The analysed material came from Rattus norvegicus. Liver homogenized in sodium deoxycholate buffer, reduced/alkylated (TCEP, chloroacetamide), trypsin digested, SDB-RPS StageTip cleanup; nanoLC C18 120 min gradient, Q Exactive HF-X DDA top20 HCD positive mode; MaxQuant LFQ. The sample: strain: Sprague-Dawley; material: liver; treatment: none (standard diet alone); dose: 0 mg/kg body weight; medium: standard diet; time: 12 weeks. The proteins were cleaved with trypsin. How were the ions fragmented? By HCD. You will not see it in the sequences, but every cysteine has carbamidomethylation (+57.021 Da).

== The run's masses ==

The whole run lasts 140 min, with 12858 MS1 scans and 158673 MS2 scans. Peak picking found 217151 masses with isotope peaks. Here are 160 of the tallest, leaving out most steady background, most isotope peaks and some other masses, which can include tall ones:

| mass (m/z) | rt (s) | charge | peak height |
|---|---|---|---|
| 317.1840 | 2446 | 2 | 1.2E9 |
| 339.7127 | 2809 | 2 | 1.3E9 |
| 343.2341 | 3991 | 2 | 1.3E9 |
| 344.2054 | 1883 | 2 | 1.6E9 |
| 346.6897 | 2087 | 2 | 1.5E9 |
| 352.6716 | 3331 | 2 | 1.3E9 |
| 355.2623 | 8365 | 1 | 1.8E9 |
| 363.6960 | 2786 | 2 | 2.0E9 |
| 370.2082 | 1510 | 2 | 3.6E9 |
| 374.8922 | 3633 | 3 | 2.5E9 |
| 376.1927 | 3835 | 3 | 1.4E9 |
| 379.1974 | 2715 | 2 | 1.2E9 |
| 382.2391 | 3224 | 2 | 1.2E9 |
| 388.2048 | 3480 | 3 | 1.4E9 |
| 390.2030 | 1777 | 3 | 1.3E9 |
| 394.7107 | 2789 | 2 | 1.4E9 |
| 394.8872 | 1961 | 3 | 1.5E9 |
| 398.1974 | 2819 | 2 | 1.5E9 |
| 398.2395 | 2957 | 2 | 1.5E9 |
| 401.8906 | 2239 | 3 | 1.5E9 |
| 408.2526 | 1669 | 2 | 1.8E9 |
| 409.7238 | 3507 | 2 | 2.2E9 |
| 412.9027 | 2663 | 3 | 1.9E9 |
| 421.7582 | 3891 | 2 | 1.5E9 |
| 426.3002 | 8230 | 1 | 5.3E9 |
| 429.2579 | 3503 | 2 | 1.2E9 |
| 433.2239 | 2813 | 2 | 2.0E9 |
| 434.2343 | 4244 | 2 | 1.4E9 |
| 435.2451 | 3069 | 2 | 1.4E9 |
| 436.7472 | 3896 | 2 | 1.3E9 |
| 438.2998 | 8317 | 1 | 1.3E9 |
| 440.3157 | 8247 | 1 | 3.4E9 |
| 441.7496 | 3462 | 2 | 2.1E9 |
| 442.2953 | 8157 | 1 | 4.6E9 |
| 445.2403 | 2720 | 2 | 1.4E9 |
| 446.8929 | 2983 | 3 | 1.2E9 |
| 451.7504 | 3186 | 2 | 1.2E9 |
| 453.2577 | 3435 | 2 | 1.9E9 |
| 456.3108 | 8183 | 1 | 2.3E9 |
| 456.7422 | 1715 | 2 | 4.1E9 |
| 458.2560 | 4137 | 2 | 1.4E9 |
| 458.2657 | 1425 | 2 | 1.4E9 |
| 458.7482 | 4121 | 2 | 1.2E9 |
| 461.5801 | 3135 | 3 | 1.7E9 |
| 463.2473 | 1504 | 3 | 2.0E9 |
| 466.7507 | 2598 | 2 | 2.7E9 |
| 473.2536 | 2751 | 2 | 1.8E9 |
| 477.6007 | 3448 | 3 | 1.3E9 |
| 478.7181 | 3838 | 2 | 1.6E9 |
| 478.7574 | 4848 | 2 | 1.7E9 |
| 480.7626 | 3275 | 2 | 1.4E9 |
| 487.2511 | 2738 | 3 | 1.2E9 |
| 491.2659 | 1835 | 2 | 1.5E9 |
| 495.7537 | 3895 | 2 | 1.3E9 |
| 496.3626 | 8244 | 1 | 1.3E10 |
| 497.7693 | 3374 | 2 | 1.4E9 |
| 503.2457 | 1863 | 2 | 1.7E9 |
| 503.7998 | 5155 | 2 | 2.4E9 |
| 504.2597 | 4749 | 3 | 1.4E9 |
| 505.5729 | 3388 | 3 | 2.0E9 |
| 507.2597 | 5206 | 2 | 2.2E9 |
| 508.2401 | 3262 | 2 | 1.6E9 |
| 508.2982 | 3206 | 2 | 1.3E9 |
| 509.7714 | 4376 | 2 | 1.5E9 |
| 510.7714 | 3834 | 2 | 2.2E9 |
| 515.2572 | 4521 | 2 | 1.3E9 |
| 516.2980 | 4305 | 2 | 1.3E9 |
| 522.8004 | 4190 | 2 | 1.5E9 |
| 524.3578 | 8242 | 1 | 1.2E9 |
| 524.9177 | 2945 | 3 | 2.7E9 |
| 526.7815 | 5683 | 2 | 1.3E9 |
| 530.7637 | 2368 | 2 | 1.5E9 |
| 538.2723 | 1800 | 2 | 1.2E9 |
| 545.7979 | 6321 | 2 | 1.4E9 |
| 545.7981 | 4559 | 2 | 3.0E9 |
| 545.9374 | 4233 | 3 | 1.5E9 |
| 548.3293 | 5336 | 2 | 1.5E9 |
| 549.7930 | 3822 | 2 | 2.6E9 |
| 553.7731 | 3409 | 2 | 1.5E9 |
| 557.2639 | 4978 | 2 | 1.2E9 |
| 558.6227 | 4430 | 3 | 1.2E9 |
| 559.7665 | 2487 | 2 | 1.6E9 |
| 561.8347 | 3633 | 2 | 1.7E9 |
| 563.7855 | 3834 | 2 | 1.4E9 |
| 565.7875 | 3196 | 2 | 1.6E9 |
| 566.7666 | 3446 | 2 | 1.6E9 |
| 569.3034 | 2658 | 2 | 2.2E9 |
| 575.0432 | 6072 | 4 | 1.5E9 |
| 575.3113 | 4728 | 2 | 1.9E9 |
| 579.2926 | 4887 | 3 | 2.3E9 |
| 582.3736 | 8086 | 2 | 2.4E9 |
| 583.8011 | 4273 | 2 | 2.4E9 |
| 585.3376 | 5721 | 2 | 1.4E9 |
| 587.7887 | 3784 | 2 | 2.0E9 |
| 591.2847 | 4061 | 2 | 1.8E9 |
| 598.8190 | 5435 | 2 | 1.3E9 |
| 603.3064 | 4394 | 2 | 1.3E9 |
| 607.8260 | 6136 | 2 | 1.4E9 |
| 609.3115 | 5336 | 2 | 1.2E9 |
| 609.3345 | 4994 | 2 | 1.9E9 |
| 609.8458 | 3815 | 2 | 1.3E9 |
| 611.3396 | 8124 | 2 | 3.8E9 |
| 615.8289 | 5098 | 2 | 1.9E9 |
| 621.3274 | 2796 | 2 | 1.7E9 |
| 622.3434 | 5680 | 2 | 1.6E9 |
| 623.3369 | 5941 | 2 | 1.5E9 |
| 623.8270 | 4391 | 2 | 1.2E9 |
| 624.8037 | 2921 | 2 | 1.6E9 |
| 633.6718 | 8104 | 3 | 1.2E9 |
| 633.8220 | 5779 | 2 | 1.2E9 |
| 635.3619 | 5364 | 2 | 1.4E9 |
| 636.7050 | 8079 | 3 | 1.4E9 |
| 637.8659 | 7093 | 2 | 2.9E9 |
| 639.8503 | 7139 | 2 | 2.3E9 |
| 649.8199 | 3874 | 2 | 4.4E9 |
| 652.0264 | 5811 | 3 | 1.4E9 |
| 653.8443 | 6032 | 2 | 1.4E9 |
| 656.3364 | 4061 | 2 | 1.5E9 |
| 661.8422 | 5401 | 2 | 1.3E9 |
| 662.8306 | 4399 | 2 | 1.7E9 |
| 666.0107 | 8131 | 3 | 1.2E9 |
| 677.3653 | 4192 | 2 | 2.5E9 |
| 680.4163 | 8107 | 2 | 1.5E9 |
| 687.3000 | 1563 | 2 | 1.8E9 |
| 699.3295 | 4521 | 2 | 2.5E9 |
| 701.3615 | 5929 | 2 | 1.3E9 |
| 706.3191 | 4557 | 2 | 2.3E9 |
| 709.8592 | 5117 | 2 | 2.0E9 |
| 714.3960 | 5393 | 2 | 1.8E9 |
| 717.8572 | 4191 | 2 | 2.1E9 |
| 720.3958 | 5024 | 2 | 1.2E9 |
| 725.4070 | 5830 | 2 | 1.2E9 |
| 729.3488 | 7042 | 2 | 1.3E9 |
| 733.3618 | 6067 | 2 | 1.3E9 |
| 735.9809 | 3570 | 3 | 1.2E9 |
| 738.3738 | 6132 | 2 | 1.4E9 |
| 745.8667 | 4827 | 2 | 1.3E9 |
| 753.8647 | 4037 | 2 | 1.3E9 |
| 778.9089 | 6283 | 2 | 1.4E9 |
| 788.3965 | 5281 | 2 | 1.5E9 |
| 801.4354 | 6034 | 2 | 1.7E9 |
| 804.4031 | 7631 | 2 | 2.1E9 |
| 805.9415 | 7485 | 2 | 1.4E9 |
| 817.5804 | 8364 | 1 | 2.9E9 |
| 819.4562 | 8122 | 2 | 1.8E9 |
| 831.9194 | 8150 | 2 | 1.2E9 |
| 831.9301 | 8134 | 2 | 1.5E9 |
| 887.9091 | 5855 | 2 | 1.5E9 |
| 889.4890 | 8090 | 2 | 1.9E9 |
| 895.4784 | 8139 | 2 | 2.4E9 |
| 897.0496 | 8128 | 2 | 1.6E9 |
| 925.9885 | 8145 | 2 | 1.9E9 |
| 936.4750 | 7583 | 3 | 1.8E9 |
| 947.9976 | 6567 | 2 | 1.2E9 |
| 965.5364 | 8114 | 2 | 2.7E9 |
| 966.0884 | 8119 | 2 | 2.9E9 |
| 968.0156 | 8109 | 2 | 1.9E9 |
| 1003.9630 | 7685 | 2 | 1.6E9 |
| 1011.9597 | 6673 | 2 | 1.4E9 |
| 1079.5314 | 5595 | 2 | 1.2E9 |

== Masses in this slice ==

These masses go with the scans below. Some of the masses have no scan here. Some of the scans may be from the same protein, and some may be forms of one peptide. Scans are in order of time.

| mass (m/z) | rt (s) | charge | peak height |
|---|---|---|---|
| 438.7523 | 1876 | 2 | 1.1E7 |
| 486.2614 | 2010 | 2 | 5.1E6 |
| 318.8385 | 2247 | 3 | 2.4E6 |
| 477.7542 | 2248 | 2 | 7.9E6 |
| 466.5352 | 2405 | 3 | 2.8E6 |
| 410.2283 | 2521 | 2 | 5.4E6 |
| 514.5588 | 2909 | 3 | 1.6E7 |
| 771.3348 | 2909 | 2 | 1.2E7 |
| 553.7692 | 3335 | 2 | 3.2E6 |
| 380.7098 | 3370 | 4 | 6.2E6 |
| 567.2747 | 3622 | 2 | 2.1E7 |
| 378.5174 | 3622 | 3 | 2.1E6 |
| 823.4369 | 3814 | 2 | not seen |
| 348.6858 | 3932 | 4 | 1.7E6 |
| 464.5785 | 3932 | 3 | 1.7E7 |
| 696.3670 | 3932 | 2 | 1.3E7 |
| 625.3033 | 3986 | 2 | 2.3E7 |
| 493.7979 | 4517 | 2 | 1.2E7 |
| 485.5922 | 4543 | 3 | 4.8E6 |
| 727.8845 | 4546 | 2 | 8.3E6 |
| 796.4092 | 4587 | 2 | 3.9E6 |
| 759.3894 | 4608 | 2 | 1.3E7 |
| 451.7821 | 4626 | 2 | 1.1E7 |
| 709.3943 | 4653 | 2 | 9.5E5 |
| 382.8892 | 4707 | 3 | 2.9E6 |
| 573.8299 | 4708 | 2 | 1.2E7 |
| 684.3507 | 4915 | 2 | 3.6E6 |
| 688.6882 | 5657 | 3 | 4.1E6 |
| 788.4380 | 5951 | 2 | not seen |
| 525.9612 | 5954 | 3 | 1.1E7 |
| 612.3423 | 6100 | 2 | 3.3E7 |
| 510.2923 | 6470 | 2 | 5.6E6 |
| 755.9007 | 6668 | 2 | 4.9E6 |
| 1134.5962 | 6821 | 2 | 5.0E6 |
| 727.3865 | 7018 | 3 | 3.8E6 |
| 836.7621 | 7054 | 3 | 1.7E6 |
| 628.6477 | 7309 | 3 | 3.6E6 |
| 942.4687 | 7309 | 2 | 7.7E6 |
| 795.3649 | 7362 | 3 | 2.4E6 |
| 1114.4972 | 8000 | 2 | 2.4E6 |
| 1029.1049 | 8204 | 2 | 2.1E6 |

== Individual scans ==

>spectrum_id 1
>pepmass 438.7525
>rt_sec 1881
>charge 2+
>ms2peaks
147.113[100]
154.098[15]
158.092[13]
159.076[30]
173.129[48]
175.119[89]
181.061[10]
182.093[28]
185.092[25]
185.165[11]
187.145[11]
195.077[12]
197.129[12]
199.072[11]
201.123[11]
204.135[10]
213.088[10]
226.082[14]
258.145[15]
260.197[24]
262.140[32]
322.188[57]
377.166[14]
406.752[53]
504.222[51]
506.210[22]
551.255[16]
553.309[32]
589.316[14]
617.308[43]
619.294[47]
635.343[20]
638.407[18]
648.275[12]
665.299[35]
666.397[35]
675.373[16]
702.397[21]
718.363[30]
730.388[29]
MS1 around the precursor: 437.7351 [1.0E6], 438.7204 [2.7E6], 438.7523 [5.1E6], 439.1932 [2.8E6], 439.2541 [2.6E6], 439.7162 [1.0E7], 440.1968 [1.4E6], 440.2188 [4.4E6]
Fragment matches: nothing assigned
Rank 1: not identified
Seems to contain ions of: SAVLEDDK [z=2] - 147.113 y1; 159.076 b2; 258.145 b3; 262.140 y2; 377.166 y3; 506.210 y4; 619.294 y5; 718.363 y6

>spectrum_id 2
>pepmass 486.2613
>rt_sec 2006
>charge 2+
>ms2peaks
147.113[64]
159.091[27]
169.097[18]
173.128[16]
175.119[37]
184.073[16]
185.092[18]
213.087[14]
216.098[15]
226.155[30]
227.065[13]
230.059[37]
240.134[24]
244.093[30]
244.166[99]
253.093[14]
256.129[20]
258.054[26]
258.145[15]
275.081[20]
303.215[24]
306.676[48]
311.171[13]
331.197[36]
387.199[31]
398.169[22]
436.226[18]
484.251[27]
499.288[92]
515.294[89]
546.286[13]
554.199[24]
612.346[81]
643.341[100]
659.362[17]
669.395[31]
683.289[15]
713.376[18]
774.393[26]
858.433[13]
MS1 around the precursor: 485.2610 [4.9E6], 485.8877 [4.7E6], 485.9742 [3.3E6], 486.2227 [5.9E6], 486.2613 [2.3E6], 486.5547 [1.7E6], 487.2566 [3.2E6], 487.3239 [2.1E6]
Fragment matches: 147.113 y1 +K; 546.286 y5; 643.341 y6 +P; 858.433 y8 +SQ; 311.171 b3-18; 173.128 a2
Rank 1: LSQPGDQVK
Estimated probability: 99%
Other candidates: nothing close

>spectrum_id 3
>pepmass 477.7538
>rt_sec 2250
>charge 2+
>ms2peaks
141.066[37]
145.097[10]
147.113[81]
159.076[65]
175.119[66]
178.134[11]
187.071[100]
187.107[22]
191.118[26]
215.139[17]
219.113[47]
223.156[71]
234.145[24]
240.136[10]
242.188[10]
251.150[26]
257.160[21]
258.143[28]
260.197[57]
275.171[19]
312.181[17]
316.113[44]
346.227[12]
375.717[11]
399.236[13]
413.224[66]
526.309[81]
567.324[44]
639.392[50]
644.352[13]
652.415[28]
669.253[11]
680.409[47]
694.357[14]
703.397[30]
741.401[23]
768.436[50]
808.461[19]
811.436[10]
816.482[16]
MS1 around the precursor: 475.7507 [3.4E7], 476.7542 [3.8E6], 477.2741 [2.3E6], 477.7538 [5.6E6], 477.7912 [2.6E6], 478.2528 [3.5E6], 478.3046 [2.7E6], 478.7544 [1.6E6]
Fragment matches: 175.119 y1 +R; 312.181 y2 +H; 413.224 y3 +T; 526.309 y4 +L; 639.392 y5 +L; 768.436 y6 +E; 187.071 b2 +GE; 316.113 b3 +E; 375.717 y6-18^2; 159.076 a2; 215.139 int. LT
Rank 1: GEELLTHR
Estimated probability: 99%
Other candidates: nothing close

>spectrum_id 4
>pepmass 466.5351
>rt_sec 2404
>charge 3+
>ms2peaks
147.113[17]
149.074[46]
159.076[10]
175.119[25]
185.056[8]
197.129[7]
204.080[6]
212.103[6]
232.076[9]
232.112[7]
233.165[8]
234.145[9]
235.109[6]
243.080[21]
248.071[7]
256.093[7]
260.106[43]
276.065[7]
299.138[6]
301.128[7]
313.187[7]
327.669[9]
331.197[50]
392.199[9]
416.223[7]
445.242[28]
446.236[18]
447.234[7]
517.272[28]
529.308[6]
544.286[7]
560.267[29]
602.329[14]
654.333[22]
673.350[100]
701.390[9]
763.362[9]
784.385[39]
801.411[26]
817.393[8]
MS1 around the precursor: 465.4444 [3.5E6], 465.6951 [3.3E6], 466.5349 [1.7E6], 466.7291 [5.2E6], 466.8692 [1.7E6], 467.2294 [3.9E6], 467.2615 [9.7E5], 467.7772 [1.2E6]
Fragment matches: 175.119 y1 +R; 446.236 y4 +SSP; 517.272 y5 +A; 654.333 y6 +H; 327.669 y6^2; 817.393 y7 +Y; 276.065 b2 +DC; 248.071 a2
Rank 1: DCAAYYHASSPR
Estimated probability: 99%
Other candidates: nothing close
Apparently also in the isolation window: MQLDNPSK [z=2] - 147.113 y1; 234.145 y2; 260.106 b2; 331.197 y3; 445.242 y4; 560.267 y5; 673.350 y6; 801.411 y7

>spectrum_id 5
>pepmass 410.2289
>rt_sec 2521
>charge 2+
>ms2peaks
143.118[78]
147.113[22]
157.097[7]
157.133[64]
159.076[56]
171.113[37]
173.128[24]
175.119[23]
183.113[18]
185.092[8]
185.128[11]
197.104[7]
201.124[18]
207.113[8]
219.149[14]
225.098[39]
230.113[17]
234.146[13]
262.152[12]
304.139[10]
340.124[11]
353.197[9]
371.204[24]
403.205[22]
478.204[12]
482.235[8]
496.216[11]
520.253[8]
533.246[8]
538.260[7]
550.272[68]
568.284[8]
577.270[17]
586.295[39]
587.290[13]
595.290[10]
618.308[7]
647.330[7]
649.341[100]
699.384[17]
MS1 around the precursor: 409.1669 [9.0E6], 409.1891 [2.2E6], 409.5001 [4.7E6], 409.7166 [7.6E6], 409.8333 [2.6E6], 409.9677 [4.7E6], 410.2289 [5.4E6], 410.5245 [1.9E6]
Fragment matches: 175.119 y1 +R; 403.205 y3 +NN; 550.272 y4 +F; 649.341 y5 +V; 171.113 b2 +AV; 533.246 y4-17; 143.118 a2
Rank 1: AVVFNNR
Estimated probability: 95%
Other candidates: nothing close

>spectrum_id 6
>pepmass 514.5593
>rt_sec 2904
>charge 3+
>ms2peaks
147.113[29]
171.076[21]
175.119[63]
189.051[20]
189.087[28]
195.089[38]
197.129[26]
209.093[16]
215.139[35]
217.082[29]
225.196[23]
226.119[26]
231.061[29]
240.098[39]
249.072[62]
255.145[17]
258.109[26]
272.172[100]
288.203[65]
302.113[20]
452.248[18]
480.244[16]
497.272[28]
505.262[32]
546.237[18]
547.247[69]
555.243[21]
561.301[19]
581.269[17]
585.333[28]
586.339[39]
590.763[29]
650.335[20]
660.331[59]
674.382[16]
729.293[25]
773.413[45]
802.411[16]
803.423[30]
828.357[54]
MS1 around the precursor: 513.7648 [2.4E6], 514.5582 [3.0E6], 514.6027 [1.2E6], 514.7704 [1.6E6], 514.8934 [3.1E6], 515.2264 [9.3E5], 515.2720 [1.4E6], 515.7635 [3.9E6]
Fragment matches: 249.072 y2 +DD; 195.089 b2 +HG; 729.293 b7; 828.357 b8 +V; 555.243 b11^2 +HSG; 590.763 b12^2 +A; 231.061 y2-18; 546.237 b11-18^2
Rank 1: HGGYENAVHSGALDD
Estimated probability: 90%
Other candidates: nothing close

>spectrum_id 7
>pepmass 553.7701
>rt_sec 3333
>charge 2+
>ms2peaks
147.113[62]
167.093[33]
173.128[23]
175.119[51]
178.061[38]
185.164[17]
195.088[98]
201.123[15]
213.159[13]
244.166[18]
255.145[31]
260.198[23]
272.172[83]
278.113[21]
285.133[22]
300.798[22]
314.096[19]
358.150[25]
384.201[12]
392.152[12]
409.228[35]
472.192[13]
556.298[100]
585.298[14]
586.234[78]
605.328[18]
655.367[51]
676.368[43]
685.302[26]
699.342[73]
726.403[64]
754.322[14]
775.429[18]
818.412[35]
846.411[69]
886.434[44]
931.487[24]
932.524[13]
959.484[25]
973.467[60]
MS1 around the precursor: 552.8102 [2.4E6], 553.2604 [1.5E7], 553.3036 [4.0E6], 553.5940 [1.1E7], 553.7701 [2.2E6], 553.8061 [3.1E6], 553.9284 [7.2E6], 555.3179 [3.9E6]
Fragment matches: 175.119 y1 +R; 605.328 y5; 676.368 y6 +A; 775.429 y7 +V; 314.096 b3-18
Rank 1: DDTVATLSER
Estimated probability: 90%
Other candidates: nothing close
Apparently also in the isolation window: GHYNNVSCAVFHPR [z=3] - 195.088 b2; 272.172 y2; 358.150 b3; 409.228 y3; 472.192 b4; 556.298 y4; 586.234 b5; 655.367 y5; 685.302 b6; 726.403 y6; 886.434 y7; 973.467 y8

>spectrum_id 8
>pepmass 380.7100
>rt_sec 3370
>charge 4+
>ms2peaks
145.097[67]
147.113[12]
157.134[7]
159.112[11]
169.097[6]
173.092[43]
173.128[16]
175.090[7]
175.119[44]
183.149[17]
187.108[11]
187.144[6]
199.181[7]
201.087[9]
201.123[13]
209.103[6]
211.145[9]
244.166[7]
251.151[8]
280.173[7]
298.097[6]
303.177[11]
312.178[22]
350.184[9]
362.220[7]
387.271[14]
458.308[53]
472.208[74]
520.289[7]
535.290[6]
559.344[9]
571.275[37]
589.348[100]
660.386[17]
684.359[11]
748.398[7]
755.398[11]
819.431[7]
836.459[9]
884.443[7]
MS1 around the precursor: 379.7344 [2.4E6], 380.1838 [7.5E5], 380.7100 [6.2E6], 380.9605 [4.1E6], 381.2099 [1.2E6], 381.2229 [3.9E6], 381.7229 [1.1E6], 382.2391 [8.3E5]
Fragment matches: 175.119 y1 +R; 312.178 y2 +H; 472.208 y3 +C; 571.275 y4 +V; 684.359 y5 +L; 755.398 y6 +A; 884.443 y7 +E; 836.459 b8; 362.220 b3-17; 520.289 b5-17; 748.398 b7-17; 819.431 b8-17
Rank 1: KLHASVEALVCHR
Estimated probability: 99%
Other candidates: nothing close

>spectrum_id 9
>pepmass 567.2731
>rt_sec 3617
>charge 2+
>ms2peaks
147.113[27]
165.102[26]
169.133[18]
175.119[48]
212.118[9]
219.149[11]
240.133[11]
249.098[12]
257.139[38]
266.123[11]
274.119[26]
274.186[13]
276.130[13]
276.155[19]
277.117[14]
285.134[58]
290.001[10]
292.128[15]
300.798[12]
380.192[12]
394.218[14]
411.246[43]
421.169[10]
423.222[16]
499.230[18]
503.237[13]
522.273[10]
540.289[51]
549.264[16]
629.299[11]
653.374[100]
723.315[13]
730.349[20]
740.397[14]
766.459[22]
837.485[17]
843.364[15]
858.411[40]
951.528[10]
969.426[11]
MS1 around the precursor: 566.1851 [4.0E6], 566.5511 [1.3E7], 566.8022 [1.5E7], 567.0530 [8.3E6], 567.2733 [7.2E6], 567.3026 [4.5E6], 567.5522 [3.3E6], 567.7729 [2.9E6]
Fragment matches: 175.119 y1 +R; 629.299 y5; 730.349 y6 +T; 858.411 y7 +Q; 276.130 b2 +FQ; 969.426 y8-17
Rank 1: FQQTSFYGR
Estimated probability: 99%
Other candidates: nothing close
Apparently also in the isolation window: HFVDSHHQKPVNAIIEHVR [z=4] - 274.186 y2; 285.134 b2; 411.246 y3; 499.230 b4; 540.289 y4; 653.374 y5; 723.315 b6; 766.459 y6; 837.485 y7; 951.528 y8

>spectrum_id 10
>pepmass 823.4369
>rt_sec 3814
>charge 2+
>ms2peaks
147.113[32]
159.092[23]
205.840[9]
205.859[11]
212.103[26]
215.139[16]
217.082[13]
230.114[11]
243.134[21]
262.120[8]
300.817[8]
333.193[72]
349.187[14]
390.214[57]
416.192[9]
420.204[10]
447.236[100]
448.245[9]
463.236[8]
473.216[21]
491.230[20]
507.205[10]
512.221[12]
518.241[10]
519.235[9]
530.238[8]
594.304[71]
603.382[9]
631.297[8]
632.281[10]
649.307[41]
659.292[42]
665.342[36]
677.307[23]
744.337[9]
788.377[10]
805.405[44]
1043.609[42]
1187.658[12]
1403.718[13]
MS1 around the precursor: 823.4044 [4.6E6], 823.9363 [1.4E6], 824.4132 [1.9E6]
Fragment matches: 147.113 y1 +K; 603.382 y5; 1043.609 y9; 1187.658 y11 +GS; 243.134 b2 +LE; 215.139 a2
Rank 1: LESEGSPETLTNLKK
Estimated probability: 90%
Other candidates: nothing close

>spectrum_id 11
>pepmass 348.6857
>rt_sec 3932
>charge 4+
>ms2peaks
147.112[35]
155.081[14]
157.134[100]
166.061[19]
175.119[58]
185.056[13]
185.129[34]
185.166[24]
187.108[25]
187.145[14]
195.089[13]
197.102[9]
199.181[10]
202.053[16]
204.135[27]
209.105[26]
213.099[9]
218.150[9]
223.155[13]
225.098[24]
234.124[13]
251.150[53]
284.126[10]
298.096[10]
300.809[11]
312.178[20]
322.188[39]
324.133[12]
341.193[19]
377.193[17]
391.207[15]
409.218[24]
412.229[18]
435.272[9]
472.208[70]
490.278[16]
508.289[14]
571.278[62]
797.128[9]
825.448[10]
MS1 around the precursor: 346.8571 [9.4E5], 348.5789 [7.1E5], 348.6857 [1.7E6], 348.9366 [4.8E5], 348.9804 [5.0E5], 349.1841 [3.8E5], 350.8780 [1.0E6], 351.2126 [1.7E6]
Relative to scan 8, this peptide measures about 128.10 Da lighter. The peaks in common include scan 8's y1, y2, y3 and y4.
Fragment matches: 175.119 y1 +R; 312.178 y2 +H; 472.208 y3 +C; 571.278 y4 +V; 251.150 b2 +LH; 322.188 b3 +A; 409.218 b4 +S; 508.289 b5 +V; 391.207 b4-18; 490.278 b5-18; 223.155 a2; 157.134 int. AL-28; 185.129 int. AL; 187.108 int. SV; 209.105 int. HA; 298.096 int. CH
Rank 1: LHASVEALVCHR
Estimated probability: 99%
Other candidates: nothing close

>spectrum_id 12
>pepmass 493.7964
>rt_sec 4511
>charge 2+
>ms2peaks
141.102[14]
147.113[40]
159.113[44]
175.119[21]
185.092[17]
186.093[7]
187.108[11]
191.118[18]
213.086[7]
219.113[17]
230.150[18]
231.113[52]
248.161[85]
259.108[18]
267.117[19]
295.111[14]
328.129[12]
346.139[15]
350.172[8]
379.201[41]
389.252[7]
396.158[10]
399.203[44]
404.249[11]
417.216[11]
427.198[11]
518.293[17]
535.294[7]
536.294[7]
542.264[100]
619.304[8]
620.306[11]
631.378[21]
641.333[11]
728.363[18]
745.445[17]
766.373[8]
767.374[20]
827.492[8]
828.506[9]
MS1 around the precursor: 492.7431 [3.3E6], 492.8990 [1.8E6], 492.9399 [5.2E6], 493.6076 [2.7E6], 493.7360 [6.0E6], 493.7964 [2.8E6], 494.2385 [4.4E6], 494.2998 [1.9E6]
Fragment matches: 147.113 y1 +K; 404.249 y4 +SGL; 745.445 y7 +ELV
Rank 1: IQELVSGLK
Estimated probability: 90%
Other candidates: nothing close

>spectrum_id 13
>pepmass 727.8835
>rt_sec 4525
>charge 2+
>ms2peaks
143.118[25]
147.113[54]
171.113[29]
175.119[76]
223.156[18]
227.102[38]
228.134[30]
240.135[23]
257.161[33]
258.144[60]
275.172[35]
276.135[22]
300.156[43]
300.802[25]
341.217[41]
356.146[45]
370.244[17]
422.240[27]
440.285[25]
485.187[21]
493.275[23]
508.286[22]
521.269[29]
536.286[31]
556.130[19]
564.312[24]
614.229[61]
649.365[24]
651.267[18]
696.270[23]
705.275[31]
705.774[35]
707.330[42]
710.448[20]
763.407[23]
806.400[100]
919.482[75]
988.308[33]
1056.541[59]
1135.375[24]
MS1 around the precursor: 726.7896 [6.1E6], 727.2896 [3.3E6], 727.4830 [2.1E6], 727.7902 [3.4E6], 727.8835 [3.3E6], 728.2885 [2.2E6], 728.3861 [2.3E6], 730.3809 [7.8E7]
Fragment matches: 175.119 y1 +R; 521.269 y5; 707.330 y7 +AD; 806.400 y8 +V; 919.482 y9 +I; 1056.541 y10 +H; 171.113 b2 +GI; 300.156 b3 +E; 536.286 b5 +VH; 649.365 b6 +I; 143.118 a2; 508.286 a5
Rank 1: GIEVHIVADATSSR
Estimated probability: 99%
Other candidates: nothing close

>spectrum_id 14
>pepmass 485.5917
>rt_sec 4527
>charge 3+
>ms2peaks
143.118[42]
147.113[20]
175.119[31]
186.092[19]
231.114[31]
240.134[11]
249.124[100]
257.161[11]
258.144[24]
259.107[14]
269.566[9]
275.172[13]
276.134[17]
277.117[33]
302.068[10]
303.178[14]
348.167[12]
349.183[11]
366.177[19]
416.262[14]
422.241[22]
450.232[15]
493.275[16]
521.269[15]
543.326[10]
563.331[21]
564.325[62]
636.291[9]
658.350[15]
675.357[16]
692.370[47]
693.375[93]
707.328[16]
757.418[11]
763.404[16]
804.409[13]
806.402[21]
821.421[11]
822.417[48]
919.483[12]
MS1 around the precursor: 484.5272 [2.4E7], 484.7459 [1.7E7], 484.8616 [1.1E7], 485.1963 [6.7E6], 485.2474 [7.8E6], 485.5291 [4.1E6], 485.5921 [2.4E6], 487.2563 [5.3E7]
The same neutral mass as scan 13, at another charge and at about the same time. Shared peaks include that scan's y1, y5, y7, y8 and y9.
Fragment matches: 175.119 y1 +R; 349.183 y3 +SS; 450.232 y4 +T; 521.269 y5 +A; 636.291 y6 +D; 707.328 y7 +A; 806.402 y8 +V; 919.483 y9 +I; 143.118 a2
Rank 1: GIEVHIVADATSSR
Estimated probability: 99%
Other candidates: nothing close
Apparently also in the isolation window: FEEFLQR [z=2] - 277.117 b2; 303.178 y2; 416.262 y3; 563.331 y4; 692.370 y5; 821.421 y6

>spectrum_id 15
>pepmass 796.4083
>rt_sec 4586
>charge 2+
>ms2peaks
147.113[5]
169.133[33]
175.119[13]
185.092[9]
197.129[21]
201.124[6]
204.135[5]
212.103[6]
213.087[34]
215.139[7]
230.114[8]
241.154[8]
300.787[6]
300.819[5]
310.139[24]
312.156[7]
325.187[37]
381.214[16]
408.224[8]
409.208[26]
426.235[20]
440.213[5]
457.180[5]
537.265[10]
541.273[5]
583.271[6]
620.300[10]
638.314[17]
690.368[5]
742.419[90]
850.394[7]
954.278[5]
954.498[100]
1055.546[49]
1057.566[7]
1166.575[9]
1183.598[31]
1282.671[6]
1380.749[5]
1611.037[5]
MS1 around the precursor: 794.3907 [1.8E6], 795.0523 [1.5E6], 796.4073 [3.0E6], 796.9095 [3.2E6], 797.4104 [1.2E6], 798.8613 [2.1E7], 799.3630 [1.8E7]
Fragment matches: 175.119 y1 +R; 742.419 y7; 954.498 y9 +PD; 1055.546 y10 +T; 1183.598 y11 +Q; 1282.671 y12 +V; 690.368 y13^2 +P; 213.087 b2 +PD; 310.139 b3 +P; 409.208 b4 +V; 537.265 b5 +Q; 638.314 b6 +T; 850.394 b8 +PD; 1166.575 y11-17; 620.300 b6-18; 185.092 a2; 381.214 a4; 169.133 int. PV-28; 197.129 int. PV; 212.103 int. QT-18; 230.114 int. QT; 312.156 int. DPV; 325.187 int. PVQ; 426.235 int. PVQT; 440.213 int. DPVQ
Rank 1: PDPVQTPDPASAQLR
Estimated probability: 99%
Other candidates: nothing close

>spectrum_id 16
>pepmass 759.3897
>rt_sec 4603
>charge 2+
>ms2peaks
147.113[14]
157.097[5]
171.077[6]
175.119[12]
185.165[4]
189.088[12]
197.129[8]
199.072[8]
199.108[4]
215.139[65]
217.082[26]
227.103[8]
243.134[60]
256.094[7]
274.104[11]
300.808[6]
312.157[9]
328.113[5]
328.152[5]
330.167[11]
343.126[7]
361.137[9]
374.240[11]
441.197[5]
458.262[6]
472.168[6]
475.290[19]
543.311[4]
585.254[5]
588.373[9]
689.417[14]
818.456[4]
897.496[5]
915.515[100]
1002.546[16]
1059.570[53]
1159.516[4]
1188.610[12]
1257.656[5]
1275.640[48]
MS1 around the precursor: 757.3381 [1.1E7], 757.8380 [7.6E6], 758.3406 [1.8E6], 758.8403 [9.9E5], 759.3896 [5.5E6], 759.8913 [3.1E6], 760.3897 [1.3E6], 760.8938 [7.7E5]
Relative to scan 10, this peptide measures about 128.09 Da lighter. Recurring here: scan 10's b2 and y1. Shifted by that mass: scan 10's y5 to 475.290 (y4 here), y9 to 915.515 (y8 here), y11 to 1059.570 (y10 here).
Fragment matches: 147.113 y1 +K; 374.240 y3 +NL; 475.290 y4 +T; 588.373 y5 +L; 689.417 y6 +T; 818.456 y7 +E; 915.515 y8 +P; 458.262 y8^2; 1002.546 y9 +S; 1059.570 y10 +G; 1188.610 y11 +E; 1275.640 y12 +S; 243.134 b2 +LE; 330.167 b3 +S; 312.157 b3-18; 441.197 b4-18; 585.254 b6-18; 215.139 a2; 189.088 int. ES-28; 199.072 int. ES-18; 199.108 int. PE-28; 217.082 int. ES; 227.103 int. PE; 256.094 int. SEG-18; 274.104 int. SEG; 328.152 int. PET; 361.137 int. SEGS
Rank 1: LESEGSPETLTNLK
Estimated probability: 99%
Other candidates: nothing close

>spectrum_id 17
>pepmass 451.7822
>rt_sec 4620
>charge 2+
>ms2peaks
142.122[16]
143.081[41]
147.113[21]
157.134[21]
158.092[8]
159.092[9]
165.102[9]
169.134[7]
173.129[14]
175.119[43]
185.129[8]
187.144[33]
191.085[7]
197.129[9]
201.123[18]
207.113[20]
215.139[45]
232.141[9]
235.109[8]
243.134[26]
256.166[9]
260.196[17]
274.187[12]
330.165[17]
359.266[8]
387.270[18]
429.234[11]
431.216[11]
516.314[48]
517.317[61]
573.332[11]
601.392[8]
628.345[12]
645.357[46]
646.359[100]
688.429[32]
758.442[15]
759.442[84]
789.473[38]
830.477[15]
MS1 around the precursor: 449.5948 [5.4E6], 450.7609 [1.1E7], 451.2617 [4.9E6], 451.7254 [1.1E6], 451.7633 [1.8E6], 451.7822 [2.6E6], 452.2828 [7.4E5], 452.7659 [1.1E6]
Fragment matches: 147.113 y1 +K; 260.196 y2 +I; 359.266 y3 +V; 601.392 y5 +LE; 688.429 y6 +S; 789.473 y7 +T; 215.139 b2 +IT; 197.129 b2-18; 187.144 a2; 330.165 int. SLE; 429.234 int. SLEV; 431.216 int. TSLE
Rank 1: ITSLEVIK
Estimated probability: 99%
Other candidates: nothing close

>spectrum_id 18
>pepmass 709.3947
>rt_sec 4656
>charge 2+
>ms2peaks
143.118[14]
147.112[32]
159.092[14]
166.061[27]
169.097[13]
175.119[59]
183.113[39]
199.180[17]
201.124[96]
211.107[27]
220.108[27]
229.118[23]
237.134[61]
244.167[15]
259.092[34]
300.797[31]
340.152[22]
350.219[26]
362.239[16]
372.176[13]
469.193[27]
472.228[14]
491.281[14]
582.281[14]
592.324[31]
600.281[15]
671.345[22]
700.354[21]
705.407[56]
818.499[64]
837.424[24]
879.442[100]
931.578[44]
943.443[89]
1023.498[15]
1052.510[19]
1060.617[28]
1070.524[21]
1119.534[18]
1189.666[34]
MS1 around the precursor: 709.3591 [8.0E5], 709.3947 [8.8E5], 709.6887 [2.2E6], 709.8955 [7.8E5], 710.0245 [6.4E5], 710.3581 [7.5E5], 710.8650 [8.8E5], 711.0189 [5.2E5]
Fragment matches: 147.112 y1 +K; 362.239 y3 +SK; 491.281 y4 +E; 592.324 y5 +T; 705.407 y6 +L; 818.499 y7 +I; 931.578 y8 +L; 1060.617 y9 +E; 1189.666 y10 +E; 229.118 b2 +EV; 600.281 b5 +EEL; 211.107 b2-18; 340.152 b3-18; 469.193 b4-18; 582.281 b5-18; 201.124 a2; 259.092 int. EE; 372.176 int. EEL
Rank 1: EVEELILTESKK
Estimated probability: 99%
Other candidates: nothing close

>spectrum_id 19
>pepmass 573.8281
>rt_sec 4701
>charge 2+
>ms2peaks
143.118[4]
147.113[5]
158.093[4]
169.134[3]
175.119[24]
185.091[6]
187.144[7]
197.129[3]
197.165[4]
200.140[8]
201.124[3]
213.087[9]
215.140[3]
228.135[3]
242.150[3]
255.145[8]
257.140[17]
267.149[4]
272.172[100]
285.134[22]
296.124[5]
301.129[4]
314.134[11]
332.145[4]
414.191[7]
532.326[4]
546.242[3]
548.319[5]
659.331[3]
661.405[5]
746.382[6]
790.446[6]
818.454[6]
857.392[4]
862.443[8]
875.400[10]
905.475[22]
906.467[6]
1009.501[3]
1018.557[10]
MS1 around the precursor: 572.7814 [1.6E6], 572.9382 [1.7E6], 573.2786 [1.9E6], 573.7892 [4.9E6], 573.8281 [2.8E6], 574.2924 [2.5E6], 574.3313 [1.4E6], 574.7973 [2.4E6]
Fragment matches: 175.119 y1 +R; 272.172 y2 +P; 548.319 y4 +YL; 661.405 y5 +L; 790.446 y6 +E; 905.475 y7 +D; 1018.557 y8 +I; 158.093 y1-17; 255.145 y2-17
Rank 1: KIDELYLPR
Estimated probability: 99%
Other candidates: nothing close

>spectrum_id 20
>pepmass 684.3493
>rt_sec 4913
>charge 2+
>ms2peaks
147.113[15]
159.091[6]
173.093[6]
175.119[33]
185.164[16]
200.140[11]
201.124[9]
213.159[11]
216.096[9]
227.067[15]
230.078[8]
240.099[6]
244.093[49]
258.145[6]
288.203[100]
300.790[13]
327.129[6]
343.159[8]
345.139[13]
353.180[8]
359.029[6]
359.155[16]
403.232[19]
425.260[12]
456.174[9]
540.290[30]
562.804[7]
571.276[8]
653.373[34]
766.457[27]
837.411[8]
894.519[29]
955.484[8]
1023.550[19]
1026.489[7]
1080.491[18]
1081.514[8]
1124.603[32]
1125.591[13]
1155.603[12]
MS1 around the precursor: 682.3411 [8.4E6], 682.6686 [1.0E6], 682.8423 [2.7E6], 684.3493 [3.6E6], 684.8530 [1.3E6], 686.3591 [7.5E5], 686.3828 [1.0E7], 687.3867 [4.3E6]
Fragment matches: 175.119 y1 +R; 288.203 y2 +I; 403.232 y3 +D; 540.290 y4 +H; 653.373 y5 +L; 766.457 y6 +I; 894.519 y7 +Q; 1023.550 y8 +E; 1124.603 y9 +T; 562.804 y9^2; 244.093 b2 +DQ; 345.139 b3 +T; 1080.491 b9; 227.067 b2-17; 327.129 b3-18; 456.174 b4-18; 216.096 a2; 359.155 int. QTE
Rank 1: DQTEQILHDIR
Estimated probability: 99%
Other candidates: nothing close

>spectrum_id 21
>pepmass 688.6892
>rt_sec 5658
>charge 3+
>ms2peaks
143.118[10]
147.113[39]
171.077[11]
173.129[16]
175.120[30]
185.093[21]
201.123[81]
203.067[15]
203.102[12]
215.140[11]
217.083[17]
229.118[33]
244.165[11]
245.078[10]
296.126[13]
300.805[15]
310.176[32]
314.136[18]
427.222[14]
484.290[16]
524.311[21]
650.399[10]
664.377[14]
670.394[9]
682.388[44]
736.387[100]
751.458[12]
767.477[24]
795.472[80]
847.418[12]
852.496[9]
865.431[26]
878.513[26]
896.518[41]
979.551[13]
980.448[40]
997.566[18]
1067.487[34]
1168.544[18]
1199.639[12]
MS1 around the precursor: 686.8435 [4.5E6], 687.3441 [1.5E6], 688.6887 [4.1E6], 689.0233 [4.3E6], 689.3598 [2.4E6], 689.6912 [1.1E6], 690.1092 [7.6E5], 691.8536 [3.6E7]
Fragment matches: 147.113 y1 +K; 310.176 y2 +Y; 524.311 y4 +TL; 736.387 y6 +PD; 865.431 y7 +E; 980.448 y8 +D; 1067.487 y9 +S; 1168.544 y10 +T; 229.118 b2 +DL; 484.290 b4 +VR; 682.388 b6 +PT; 795.472 b7 +I; 896.518 b8 +T; 997.566 b9 +T; 1199.639 b11 +SD; 847.418 y7-18; 664.377 b6-18; 878.513 b8-18; 979.551 b9-18; 201.123 a2; 767.477 a7; 185.093 int. TT-18; 203.067 int. SD; 203.102 int. TT; 215.140 int. TI; 217.083 int. DT; 245.078 int. DE; 296.126 int. PDT-18; 314.136 int. PDT
Rank 1: DLVRPTITTSDEPDTLYK
Estimated probability: 99%
Other candidates: nothing close

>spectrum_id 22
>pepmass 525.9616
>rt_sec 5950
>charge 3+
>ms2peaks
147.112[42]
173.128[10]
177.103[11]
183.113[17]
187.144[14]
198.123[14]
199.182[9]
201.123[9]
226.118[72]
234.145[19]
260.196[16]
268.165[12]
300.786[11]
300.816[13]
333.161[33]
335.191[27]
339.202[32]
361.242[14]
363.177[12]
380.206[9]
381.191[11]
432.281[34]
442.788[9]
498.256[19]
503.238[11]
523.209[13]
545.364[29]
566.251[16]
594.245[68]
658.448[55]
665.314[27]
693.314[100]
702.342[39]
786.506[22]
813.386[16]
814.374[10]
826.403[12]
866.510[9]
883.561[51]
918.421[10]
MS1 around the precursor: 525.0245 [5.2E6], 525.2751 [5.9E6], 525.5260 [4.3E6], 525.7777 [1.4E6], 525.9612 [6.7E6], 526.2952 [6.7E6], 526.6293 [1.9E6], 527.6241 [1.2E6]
Fragment matches: 147.112 y1 +K; 260.196 y2 +L; 361.242 y3 +T; 432.281 y4 +A; 545.364 y5 +I; 658.448 y6 +L; 786.506 y7 +Q; 883.561 y8 +P; 226.118 b3 +AGP; 363.177 b4 +H; 523.209 b5 +C; 594.245 b6 +A; 693.314 b7 +V; 918.421 b9 +PQ; 198.123 a3; 566.251 a6; 665.314 a7; 268.165 int. AVP; 339.202 int. PQL
Rank 1: AGPHCAVPQLIATLK
Estimated probability: 99%
Other candidates: nothing close

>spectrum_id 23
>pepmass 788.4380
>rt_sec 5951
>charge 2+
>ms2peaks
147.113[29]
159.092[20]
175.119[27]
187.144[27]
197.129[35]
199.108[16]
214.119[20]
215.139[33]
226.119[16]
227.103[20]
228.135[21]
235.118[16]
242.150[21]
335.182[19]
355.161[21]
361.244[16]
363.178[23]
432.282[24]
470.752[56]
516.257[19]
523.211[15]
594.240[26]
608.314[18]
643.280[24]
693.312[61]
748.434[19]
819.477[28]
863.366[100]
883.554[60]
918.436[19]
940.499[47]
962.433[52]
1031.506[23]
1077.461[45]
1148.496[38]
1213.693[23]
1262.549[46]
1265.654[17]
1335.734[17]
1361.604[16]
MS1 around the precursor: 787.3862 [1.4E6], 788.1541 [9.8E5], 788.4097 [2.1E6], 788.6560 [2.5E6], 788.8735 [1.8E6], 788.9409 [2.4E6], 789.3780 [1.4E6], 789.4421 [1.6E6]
Same neutral mass as scan 22, in a different charge state and at about the same time. Shared peaks include scan 22's b5, b6, b7, b9, y1, y3, y4 and y8.
Fragment matches: 147.113 y1 +K; 361.244 y3 +TL; 432.282 y4 +A; 883.554 y8; 1213.693 y11 +CAV; 226.119 b3 +AGP; 363.178 b4 +H; 523.211 b5 +C; 594.240 b6 +A; 693.312 b7 +V; 918.436 b9 +PQ; 1031.506 b10 +L; 516.257 b10^2; 608.314 b12^2 +IA; 335.182 a4
Rank 1: AGPHCAVPQLIATLK
Estimated probability: 99%
Other candidates: nothing close

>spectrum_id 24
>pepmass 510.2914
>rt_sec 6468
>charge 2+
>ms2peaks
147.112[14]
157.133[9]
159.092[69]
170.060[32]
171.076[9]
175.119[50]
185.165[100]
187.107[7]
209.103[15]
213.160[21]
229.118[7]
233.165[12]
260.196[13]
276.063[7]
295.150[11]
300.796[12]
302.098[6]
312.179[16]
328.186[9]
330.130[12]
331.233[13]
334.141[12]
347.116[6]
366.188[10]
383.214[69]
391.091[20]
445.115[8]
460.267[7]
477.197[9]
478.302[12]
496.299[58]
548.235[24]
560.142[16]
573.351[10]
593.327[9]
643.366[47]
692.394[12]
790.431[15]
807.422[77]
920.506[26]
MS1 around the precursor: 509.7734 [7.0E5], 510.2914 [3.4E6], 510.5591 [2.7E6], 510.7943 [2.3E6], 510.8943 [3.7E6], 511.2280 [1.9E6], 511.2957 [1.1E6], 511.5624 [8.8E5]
Fragment matches: 147.112 y1 +K; 260.196 y2 +I; 331.233 y3 +A; 478.302 y4 +F; 593.327 y5 +D; 692.394 y6 +V; 807.422 y7 +D; 920.506 y8 +L; 213.160 b2 +VL; 328.186 b3 +D; 185.165 a2; 330.130 int. DVD; 334.141 int. DFA; 477.197 int. DVDF
Rank 1: VLDVDFAIK
Estimated probability: 99%
Other candidates: nothing close
Apparently also in the isolation window: WCDDYFFIAHR [z=3] - 175.119 y1; 312.179 y2; 347.116 b2; 383.214 y3; 496.299 y4; 643.366 y5; 790.431 y6

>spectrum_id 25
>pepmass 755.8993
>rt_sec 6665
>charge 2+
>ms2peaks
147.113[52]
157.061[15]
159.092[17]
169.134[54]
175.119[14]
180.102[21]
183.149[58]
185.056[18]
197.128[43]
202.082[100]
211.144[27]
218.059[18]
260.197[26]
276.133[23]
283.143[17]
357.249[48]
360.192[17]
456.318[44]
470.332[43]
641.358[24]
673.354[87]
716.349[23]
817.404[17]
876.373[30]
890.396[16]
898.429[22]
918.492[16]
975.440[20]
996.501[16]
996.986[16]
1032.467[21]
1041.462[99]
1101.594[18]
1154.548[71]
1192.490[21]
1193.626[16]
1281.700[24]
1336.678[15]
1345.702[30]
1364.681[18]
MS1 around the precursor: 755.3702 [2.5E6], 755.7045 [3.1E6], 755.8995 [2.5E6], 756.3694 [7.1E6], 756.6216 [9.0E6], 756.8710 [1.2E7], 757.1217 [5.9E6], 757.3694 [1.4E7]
Fragment matches: 147.113 y1 +K; 260.197 y2 +I; 357.249 y3 +P; 470.332 y4 +L; 1041.462 b8; 1154.548 b9 +L; 1364.681 b11 +PI; 159.092 immonium W
Rank 1: DEWLRPEDLPIK
Estimated probability: 90%
Other candidates: nothing close
Apparently also in the isolation window: KTEEDLCVGCFQPIPM[+15.9949]DSSDLKPVLK [z=4] - 456.318 y4; 716.349 b6; 876.373 b7; 975.440 b8; 1032.467 b9; 1192.490 b10; 1345.702 y12

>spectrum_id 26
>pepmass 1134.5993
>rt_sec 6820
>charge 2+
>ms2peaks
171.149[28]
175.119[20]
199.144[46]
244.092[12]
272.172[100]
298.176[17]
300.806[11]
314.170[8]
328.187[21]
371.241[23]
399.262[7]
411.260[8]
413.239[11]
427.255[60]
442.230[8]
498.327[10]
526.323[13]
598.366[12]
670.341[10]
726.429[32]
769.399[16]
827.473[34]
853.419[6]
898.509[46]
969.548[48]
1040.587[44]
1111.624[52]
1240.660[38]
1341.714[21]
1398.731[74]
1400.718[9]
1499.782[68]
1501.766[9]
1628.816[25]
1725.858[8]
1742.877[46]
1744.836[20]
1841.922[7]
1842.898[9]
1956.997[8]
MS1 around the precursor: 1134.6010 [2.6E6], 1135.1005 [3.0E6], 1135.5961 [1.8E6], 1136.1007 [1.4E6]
Fragment matches: 175.119 y1 +R; 272.172 y2 +P; 371.241 y3 +V; 598.366 y5 +NL; 726.429 y7 +GA; 827.473 y8 +T; 898.509 y9 +A; 969.548 y10 +A; 1040.587 y11 +A; 1111.624 y12 +A; 1240.660 y13 +E; 1341.714 y14 +T; 1398.731 y15 +G; 1499.782 y16 +T; 1628.816 y17 +E; 1742.877 y18 +N; 1841.922 y19 +V; 199.144 b2 +VV; 427.255 b4 +LD; 526.323 b5 +V; 1725.858 y18-17; 171.149 a2; 399.262 a4; 498.327 a5; 244.092 int. NE; 328.187 int. VLD; 442.230 int. LDVN
Rank 1: VVLDVNETGTEAAAATGANLVPR
Estimated probability: 99%
Other candidates: nothing close

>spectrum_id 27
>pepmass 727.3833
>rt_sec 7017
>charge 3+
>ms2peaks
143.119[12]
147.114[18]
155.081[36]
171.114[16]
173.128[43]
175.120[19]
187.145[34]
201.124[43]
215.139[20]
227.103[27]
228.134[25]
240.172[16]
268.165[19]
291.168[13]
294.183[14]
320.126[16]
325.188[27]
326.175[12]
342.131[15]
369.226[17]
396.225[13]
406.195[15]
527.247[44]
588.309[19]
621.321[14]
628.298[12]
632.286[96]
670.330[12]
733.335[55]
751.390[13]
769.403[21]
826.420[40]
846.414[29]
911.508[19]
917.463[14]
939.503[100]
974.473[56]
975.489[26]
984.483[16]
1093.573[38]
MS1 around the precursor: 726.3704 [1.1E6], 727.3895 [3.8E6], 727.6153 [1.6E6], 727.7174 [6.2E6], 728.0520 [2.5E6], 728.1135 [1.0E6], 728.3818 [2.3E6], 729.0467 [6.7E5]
Fragment matches: 291.168 y3 +GKS; 406.195 y4 +D; 632.286 y6 +PE; 733.335 y7 +T; 846.414 y8 +L; 917.463 y9 +A; 974.473 y10 +G; 621.321 y13^2 +PGL; 171.114 b2 +AV; 670.330 b6; 769.403 b7 +V; 826.420 b8 +G; 939.503 b9 +L; 1093.573 b11 +PG; 751.390 b7-18; 143.119 a2; 911.508 a9; 155.081 int. PG; 187.145 int. LT-28; 215.139 int. LT; 227.103 int. PE; 228.134 int. GLG; 268.165 int. GLP; 325.188 int. GLPG; 342.131 int. PED; 396.225 int. PGLGA; 527.247 int. PEDGK
Rank 1: AVFQHSVGLPGLGALTPEDGKS
Estimated probability: 99%
Other candidates: nothing close

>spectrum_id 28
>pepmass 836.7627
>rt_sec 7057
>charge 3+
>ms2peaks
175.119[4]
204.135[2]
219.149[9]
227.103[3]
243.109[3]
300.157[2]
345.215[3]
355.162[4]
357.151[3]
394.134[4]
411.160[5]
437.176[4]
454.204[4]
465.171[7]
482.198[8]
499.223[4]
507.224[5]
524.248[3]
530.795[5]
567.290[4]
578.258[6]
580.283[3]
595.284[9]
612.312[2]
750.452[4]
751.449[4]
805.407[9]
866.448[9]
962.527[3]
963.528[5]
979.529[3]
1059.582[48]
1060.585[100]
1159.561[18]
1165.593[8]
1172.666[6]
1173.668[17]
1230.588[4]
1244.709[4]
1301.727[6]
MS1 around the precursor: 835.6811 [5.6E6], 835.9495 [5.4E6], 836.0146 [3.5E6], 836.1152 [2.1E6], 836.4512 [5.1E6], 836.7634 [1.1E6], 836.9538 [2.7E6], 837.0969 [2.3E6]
Fragment matches: 345.215 y3 +PTK; 805.407 y7; 1159.561 y10 +PEQ; 580.283 y10^2; 1230.588 y11 +A; 866.448 b7; 979.529 b8 +I; 1165.593 b10 +GE
Rank 1: KYM[+15.9949]NSLLIGELAPEQPSFEPTK
Estimated probability: 90%
Other candidates: nothing close
Apparently also in the isolation window: AANNGALPPDLSYIVR [z=2] - 175.119 y1; 499.223 b6; 612.312 b7; 750.452 y6; 962.527 y8; 1059.582 y9; 1172.666 y10

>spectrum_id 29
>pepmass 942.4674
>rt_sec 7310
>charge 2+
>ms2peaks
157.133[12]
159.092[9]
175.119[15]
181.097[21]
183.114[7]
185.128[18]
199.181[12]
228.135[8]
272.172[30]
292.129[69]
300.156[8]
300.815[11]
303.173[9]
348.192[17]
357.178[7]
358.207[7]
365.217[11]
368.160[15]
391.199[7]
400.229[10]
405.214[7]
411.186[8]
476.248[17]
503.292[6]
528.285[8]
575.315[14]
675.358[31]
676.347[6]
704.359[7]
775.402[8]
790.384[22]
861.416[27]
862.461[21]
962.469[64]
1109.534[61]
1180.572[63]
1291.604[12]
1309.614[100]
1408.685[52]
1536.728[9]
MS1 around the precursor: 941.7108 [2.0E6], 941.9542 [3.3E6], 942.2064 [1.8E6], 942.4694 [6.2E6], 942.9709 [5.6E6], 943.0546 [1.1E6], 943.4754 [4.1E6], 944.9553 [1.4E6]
Fragment matches: 175.119 y1 +R; 272.172 y2 +P; 400.229 y3 +Q; 528.285 y4 +Q; 675.358 y5 +F; 790.384 y6 +D; 861.416 y7 +A; 962.469 y8 +T; 1109.534 y9 +F; 1180.572 y10 +A; 1309.614 y11 +E; 1408.685 y12 +V; 1536.728 y13 +Q; 185.128 b2 +AL; 348.192 b3 +Y; 476.248 b4 +Q; 575.315 b5 +V; 704.359 b6 +E; 775.402 b7 +A; 1291.604 y11-18; 157.133 a2; 228.135 int. QV; 292.129 int. YQ; 300.156 int. VEA; 357.178 int. QVE; 391.199 int. YQV; 405.214 int. LYQ
Rank 1: ALYQVEAFTADFQQPR
Estimated probability: 99%
Other candidates: nothing close

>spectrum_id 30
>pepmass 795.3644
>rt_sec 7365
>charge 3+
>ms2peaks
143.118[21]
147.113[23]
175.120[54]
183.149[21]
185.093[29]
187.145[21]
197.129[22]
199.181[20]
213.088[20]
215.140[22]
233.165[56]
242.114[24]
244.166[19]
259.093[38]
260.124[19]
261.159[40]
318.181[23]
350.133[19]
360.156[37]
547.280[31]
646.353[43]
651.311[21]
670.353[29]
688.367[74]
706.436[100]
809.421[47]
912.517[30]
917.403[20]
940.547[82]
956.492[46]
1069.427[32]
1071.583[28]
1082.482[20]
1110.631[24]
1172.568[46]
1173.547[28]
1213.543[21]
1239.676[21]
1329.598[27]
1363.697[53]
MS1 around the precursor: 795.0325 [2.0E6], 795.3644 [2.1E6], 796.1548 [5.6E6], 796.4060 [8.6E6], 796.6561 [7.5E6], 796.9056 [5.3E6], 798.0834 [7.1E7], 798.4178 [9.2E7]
Fragment matches: 175.120 y1 +R; 547.280 y4 +DEK; 646.353 y5 +V; 809.421 y6 +Y; 956.492 y7 +F; 1172.568 y9 +SE; 651.311 y10^2 +E; 197.129 b2 +VP; 1082.482 b9; 917.403 b8-18; 360.156 int. PFD
Rank 1: VPFDPDYTFESEFYVDEKR picked at isotope +1
Estimated probability: 90%
Other candidates: nothing close

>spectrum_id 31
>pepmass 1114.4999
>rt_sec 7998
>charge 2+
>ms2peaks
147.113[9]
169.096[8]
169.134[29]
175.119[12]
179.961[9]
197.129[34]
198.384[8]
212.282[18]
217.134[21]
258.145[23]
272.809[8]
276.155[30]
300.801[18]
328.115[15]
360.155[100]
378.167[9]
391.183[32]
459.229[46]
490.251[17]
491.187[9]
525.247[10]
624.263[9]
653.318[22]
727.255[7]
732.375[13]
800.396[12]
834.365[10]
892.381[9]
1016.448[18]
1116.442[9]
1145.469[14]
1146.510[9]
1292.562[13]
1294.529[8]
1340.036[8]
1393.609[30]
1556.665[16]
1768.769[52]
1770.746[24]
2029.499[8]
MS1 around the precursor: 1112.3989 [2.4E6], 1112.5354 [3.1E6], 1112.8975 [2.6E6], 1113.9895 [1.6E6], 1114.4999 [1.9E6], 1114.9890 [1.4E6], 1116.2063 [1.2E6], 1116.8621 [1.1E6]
Fragment matches: 147.113 y1 +K; 276.155 y2 +E; 391.183 y3 +D; 490.251 y4 +V; 653.318 y5 +Y; 800.396 y6 +F; 1016.448 y8 +SE; 1292.562 y10 +FE; 1393.609 y11 +T; 1556.665 y12 +Y; 1768.769 y14 +PD; 197.129 b2 +VP; 459.229 b4 +FD; 834.365 b7 +PDY; 258.145 y2-18; 169.134 a2; 328.115 int. DPD; 360.155 int. PFD; 378.167 int. TFE; 624.263 int. PDYTF
Rank 1: VPFDPDYTFESEFYVDEK picked at isotope +1
Estimated probability: 99%
Other candidates: nothing close

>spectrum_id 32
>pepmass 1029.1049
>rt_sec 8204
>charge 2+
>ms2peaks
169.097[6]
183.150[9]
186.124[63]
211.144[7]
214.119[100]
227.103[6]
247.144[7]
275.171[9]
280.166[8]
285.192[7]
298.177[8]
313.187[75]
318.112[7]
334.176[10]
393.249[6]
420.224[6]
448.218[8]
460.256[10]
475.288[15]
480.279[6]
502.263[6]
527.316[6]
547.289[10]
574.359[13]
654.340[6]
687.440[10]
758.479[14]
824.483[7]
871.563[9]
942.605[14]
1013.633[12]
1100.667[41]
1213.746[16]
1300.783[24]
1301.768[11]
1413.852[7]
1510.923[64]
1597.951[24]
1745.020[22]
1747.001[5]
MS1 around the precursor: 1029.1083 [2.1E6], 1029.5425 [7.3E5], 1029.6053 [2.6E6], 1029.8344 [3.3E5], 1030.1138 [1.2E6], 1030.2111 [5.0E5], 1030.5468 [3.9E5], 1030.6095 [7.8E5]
Fragment matches: 275.171 y3 +GAK; 475.288 y5 +SL; 574.359 y6 +V; 687.440 y7 +I; 758.479 y8 +A; 871.563 y9 +L; 942.605 y10 +A; 1013.633 y11 +A; 1100.667 y12 +S; 1213.746 y13 +I; 1300.783 y14 +S; 1510.923 y16 +PL; 1597.951 y17 +S; 1745.020 y18 +F; 214.119 b2 +NV; 313.187 b3 +V; 460.256 b4 +F; 547.289 b5 +S; 186.124 a2; 285.192 a3; 183.150 int. PL-28; 211.144 int. PL; 247.144 int. VF; 280.166 int. SPL-18; 298.177 int. SPL; 334.176 int. VFS
Rank 1: NVVFSPLSISAALAIVSLGAK
Estimated probability: 99%
Other candidates: nothing close

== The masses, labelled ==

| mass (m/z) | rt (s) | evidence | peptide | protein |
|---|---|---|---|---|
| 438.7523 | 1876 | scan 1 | no label | - |
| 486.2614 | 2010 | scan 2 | LSQPGDQVK | Serpina3m |
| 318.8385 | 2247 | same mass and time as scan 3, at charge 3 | GEELLTHR | Abhd1 |
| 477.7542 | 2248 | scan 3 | GEELLTHR | Abhd1 |
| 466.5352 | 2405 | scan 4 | DCAAYYHASSPR | Abhd1 |
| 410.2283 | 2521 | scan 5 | AVVFNNR | Abhd1 |
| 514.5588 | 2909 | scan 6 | HGGYENAVHSGALDD | Tcp1 |
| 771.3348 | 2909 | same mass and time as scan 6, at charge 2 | HGGYENAVHSGALDD | Tcp1 |
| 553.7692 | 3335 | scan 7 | DDTVATLSER | Gart |
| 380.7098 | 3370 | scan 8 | KLHASVEALVCHR | Snx2 |
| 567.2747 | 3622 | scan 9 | FQQTSFYGR | Sfxn5 |
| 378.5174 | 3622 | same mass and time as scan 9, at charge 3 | FQQTSFYGR | Sfxn5 |
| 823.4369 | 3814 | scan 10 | LESEGSPETLTNLKK | Hacd3 |
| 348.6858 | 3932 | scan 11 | LHASVEALVCHR | Snx2 |
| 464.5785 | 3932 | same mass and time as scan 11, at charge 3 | LHASVEALVCHR | Snx2 |
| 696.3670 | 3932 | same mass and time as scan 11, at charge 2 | LHASVEALVCHR | Snx2 |
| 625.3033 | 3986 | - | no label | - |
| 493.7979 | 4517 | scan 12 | IQELVSGLK | Serpina3m |
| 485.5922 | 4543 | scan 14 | GIEVHIVADATSSR | Isoc1 |
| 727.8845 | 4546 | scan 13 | GIEVHIVADATSSR | Isoc1 |
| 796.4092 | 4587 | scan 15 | PDPVQTPDPASAQLR | Fads1 |
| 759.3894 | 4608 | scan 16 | LESEGSPETLTNLK | Hacd3 |
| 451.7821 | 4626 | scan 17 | ITSLEVIK | Pf4 |
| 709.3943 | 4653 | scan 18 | EVEELILTESKK | Api5 |
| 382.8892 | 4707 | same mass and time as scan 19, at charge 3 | KIDELYLPR | Serpina3m |
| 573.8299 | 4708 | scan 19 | KIDELYLPR | Serpina3m |
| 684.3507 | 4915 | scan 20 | DQTEQILHDIR | Gart |
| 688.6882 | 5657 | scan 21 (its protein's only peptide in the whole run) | DLVRPTITTSDEPDTLYK | Small ribosomal subunit protein uS10m (A6JIK8) (rests on one peptide) |
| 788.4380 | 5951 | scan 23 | AGPHCAVPQLIATLK | Pf4 |
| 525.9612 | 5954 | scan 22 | AGPHCAVPQLIATLK | Pf4 |
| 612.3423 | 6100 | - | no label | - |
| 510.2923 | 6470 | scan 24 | VLDVDFAIK | Abhd1 |
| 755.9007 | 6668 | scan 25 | DEWLRPEDLPIK | Sars1 |
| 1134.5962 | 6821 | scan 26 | VVLDVNETGTEAAAATGANLVPR | Serpina3m |
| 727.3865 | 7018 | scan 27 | AVFQHSVGLPGLGALTPEDGKS | Abhd1 |
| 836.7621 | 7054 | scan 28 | KYM[+15.9949]NSLLIGELAPEQPSFEPTK | Fads1 |
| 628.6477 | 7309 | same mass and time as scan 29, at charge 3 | ALYQVEAFTADFQQPR | a variant or close relative of Serpina3m |
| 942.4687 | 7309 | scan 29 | ALYQVEAFTADFQQPR | a variant or close relative of Serpina3m |
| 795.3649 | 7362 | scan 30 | VPFDPDYTFESEFYVDEKR picked at isotope +1 | Serpina3m |
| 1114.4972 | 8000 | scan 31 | VPFDPDYTFESEFYVDEK picked at isotope +1 | Serpina3m |
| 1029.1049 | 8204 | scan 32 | NVVFSPLSISAALAIVSLGAK | Serpina3m |

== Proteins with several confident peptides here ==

- Scans 2, 12, 19, 26, 29, 30, 31 and 32: 8 peptides of Serine protease inhibitor A3M (Serpina3m, Q63556) or of its close relatives.
- Scans 3, 4, 5, 24 and 27: 5 peptides of Protein ABHD1 (Abhd1, Q5RK23). These scans cover residues 162-168, 172-179, 280-288, 308-319 and 391-412 of its 412 residues.
- Scans 7 and 20: 2 peptides of Trifunctional purine biosynthetic protein adenosine-3 (Gart, A6JLG8). These scans cover residues 744-754 and 966-975 of its 1010 residues.
- Scans 8 and 11: 2 peptides of Sorting nexin-2 (Snx2, F7ENB2). These scans cover residues 322-334 of its 523 residues.
- Scans 10 and 16: 2 peptides of Very-long-chain (3R)-3-hydroxyacyl-CoA dehydratase (Hacd3, A6J5D7). These scans cover residues 133-147 of its 362 residues.
- Scans 15 and 28: 2 peptides of Acyl-CoA (8-3)-desaturase (Fads1, Q920R3). These scans cover residues 3-17 and 86-107 of its 447 residues.
- Scans 17, 22 and 23: 2 peptides of Platelet factor 4 (Pf4, P06765). These scans cover residues 59-81 of its 105 residues.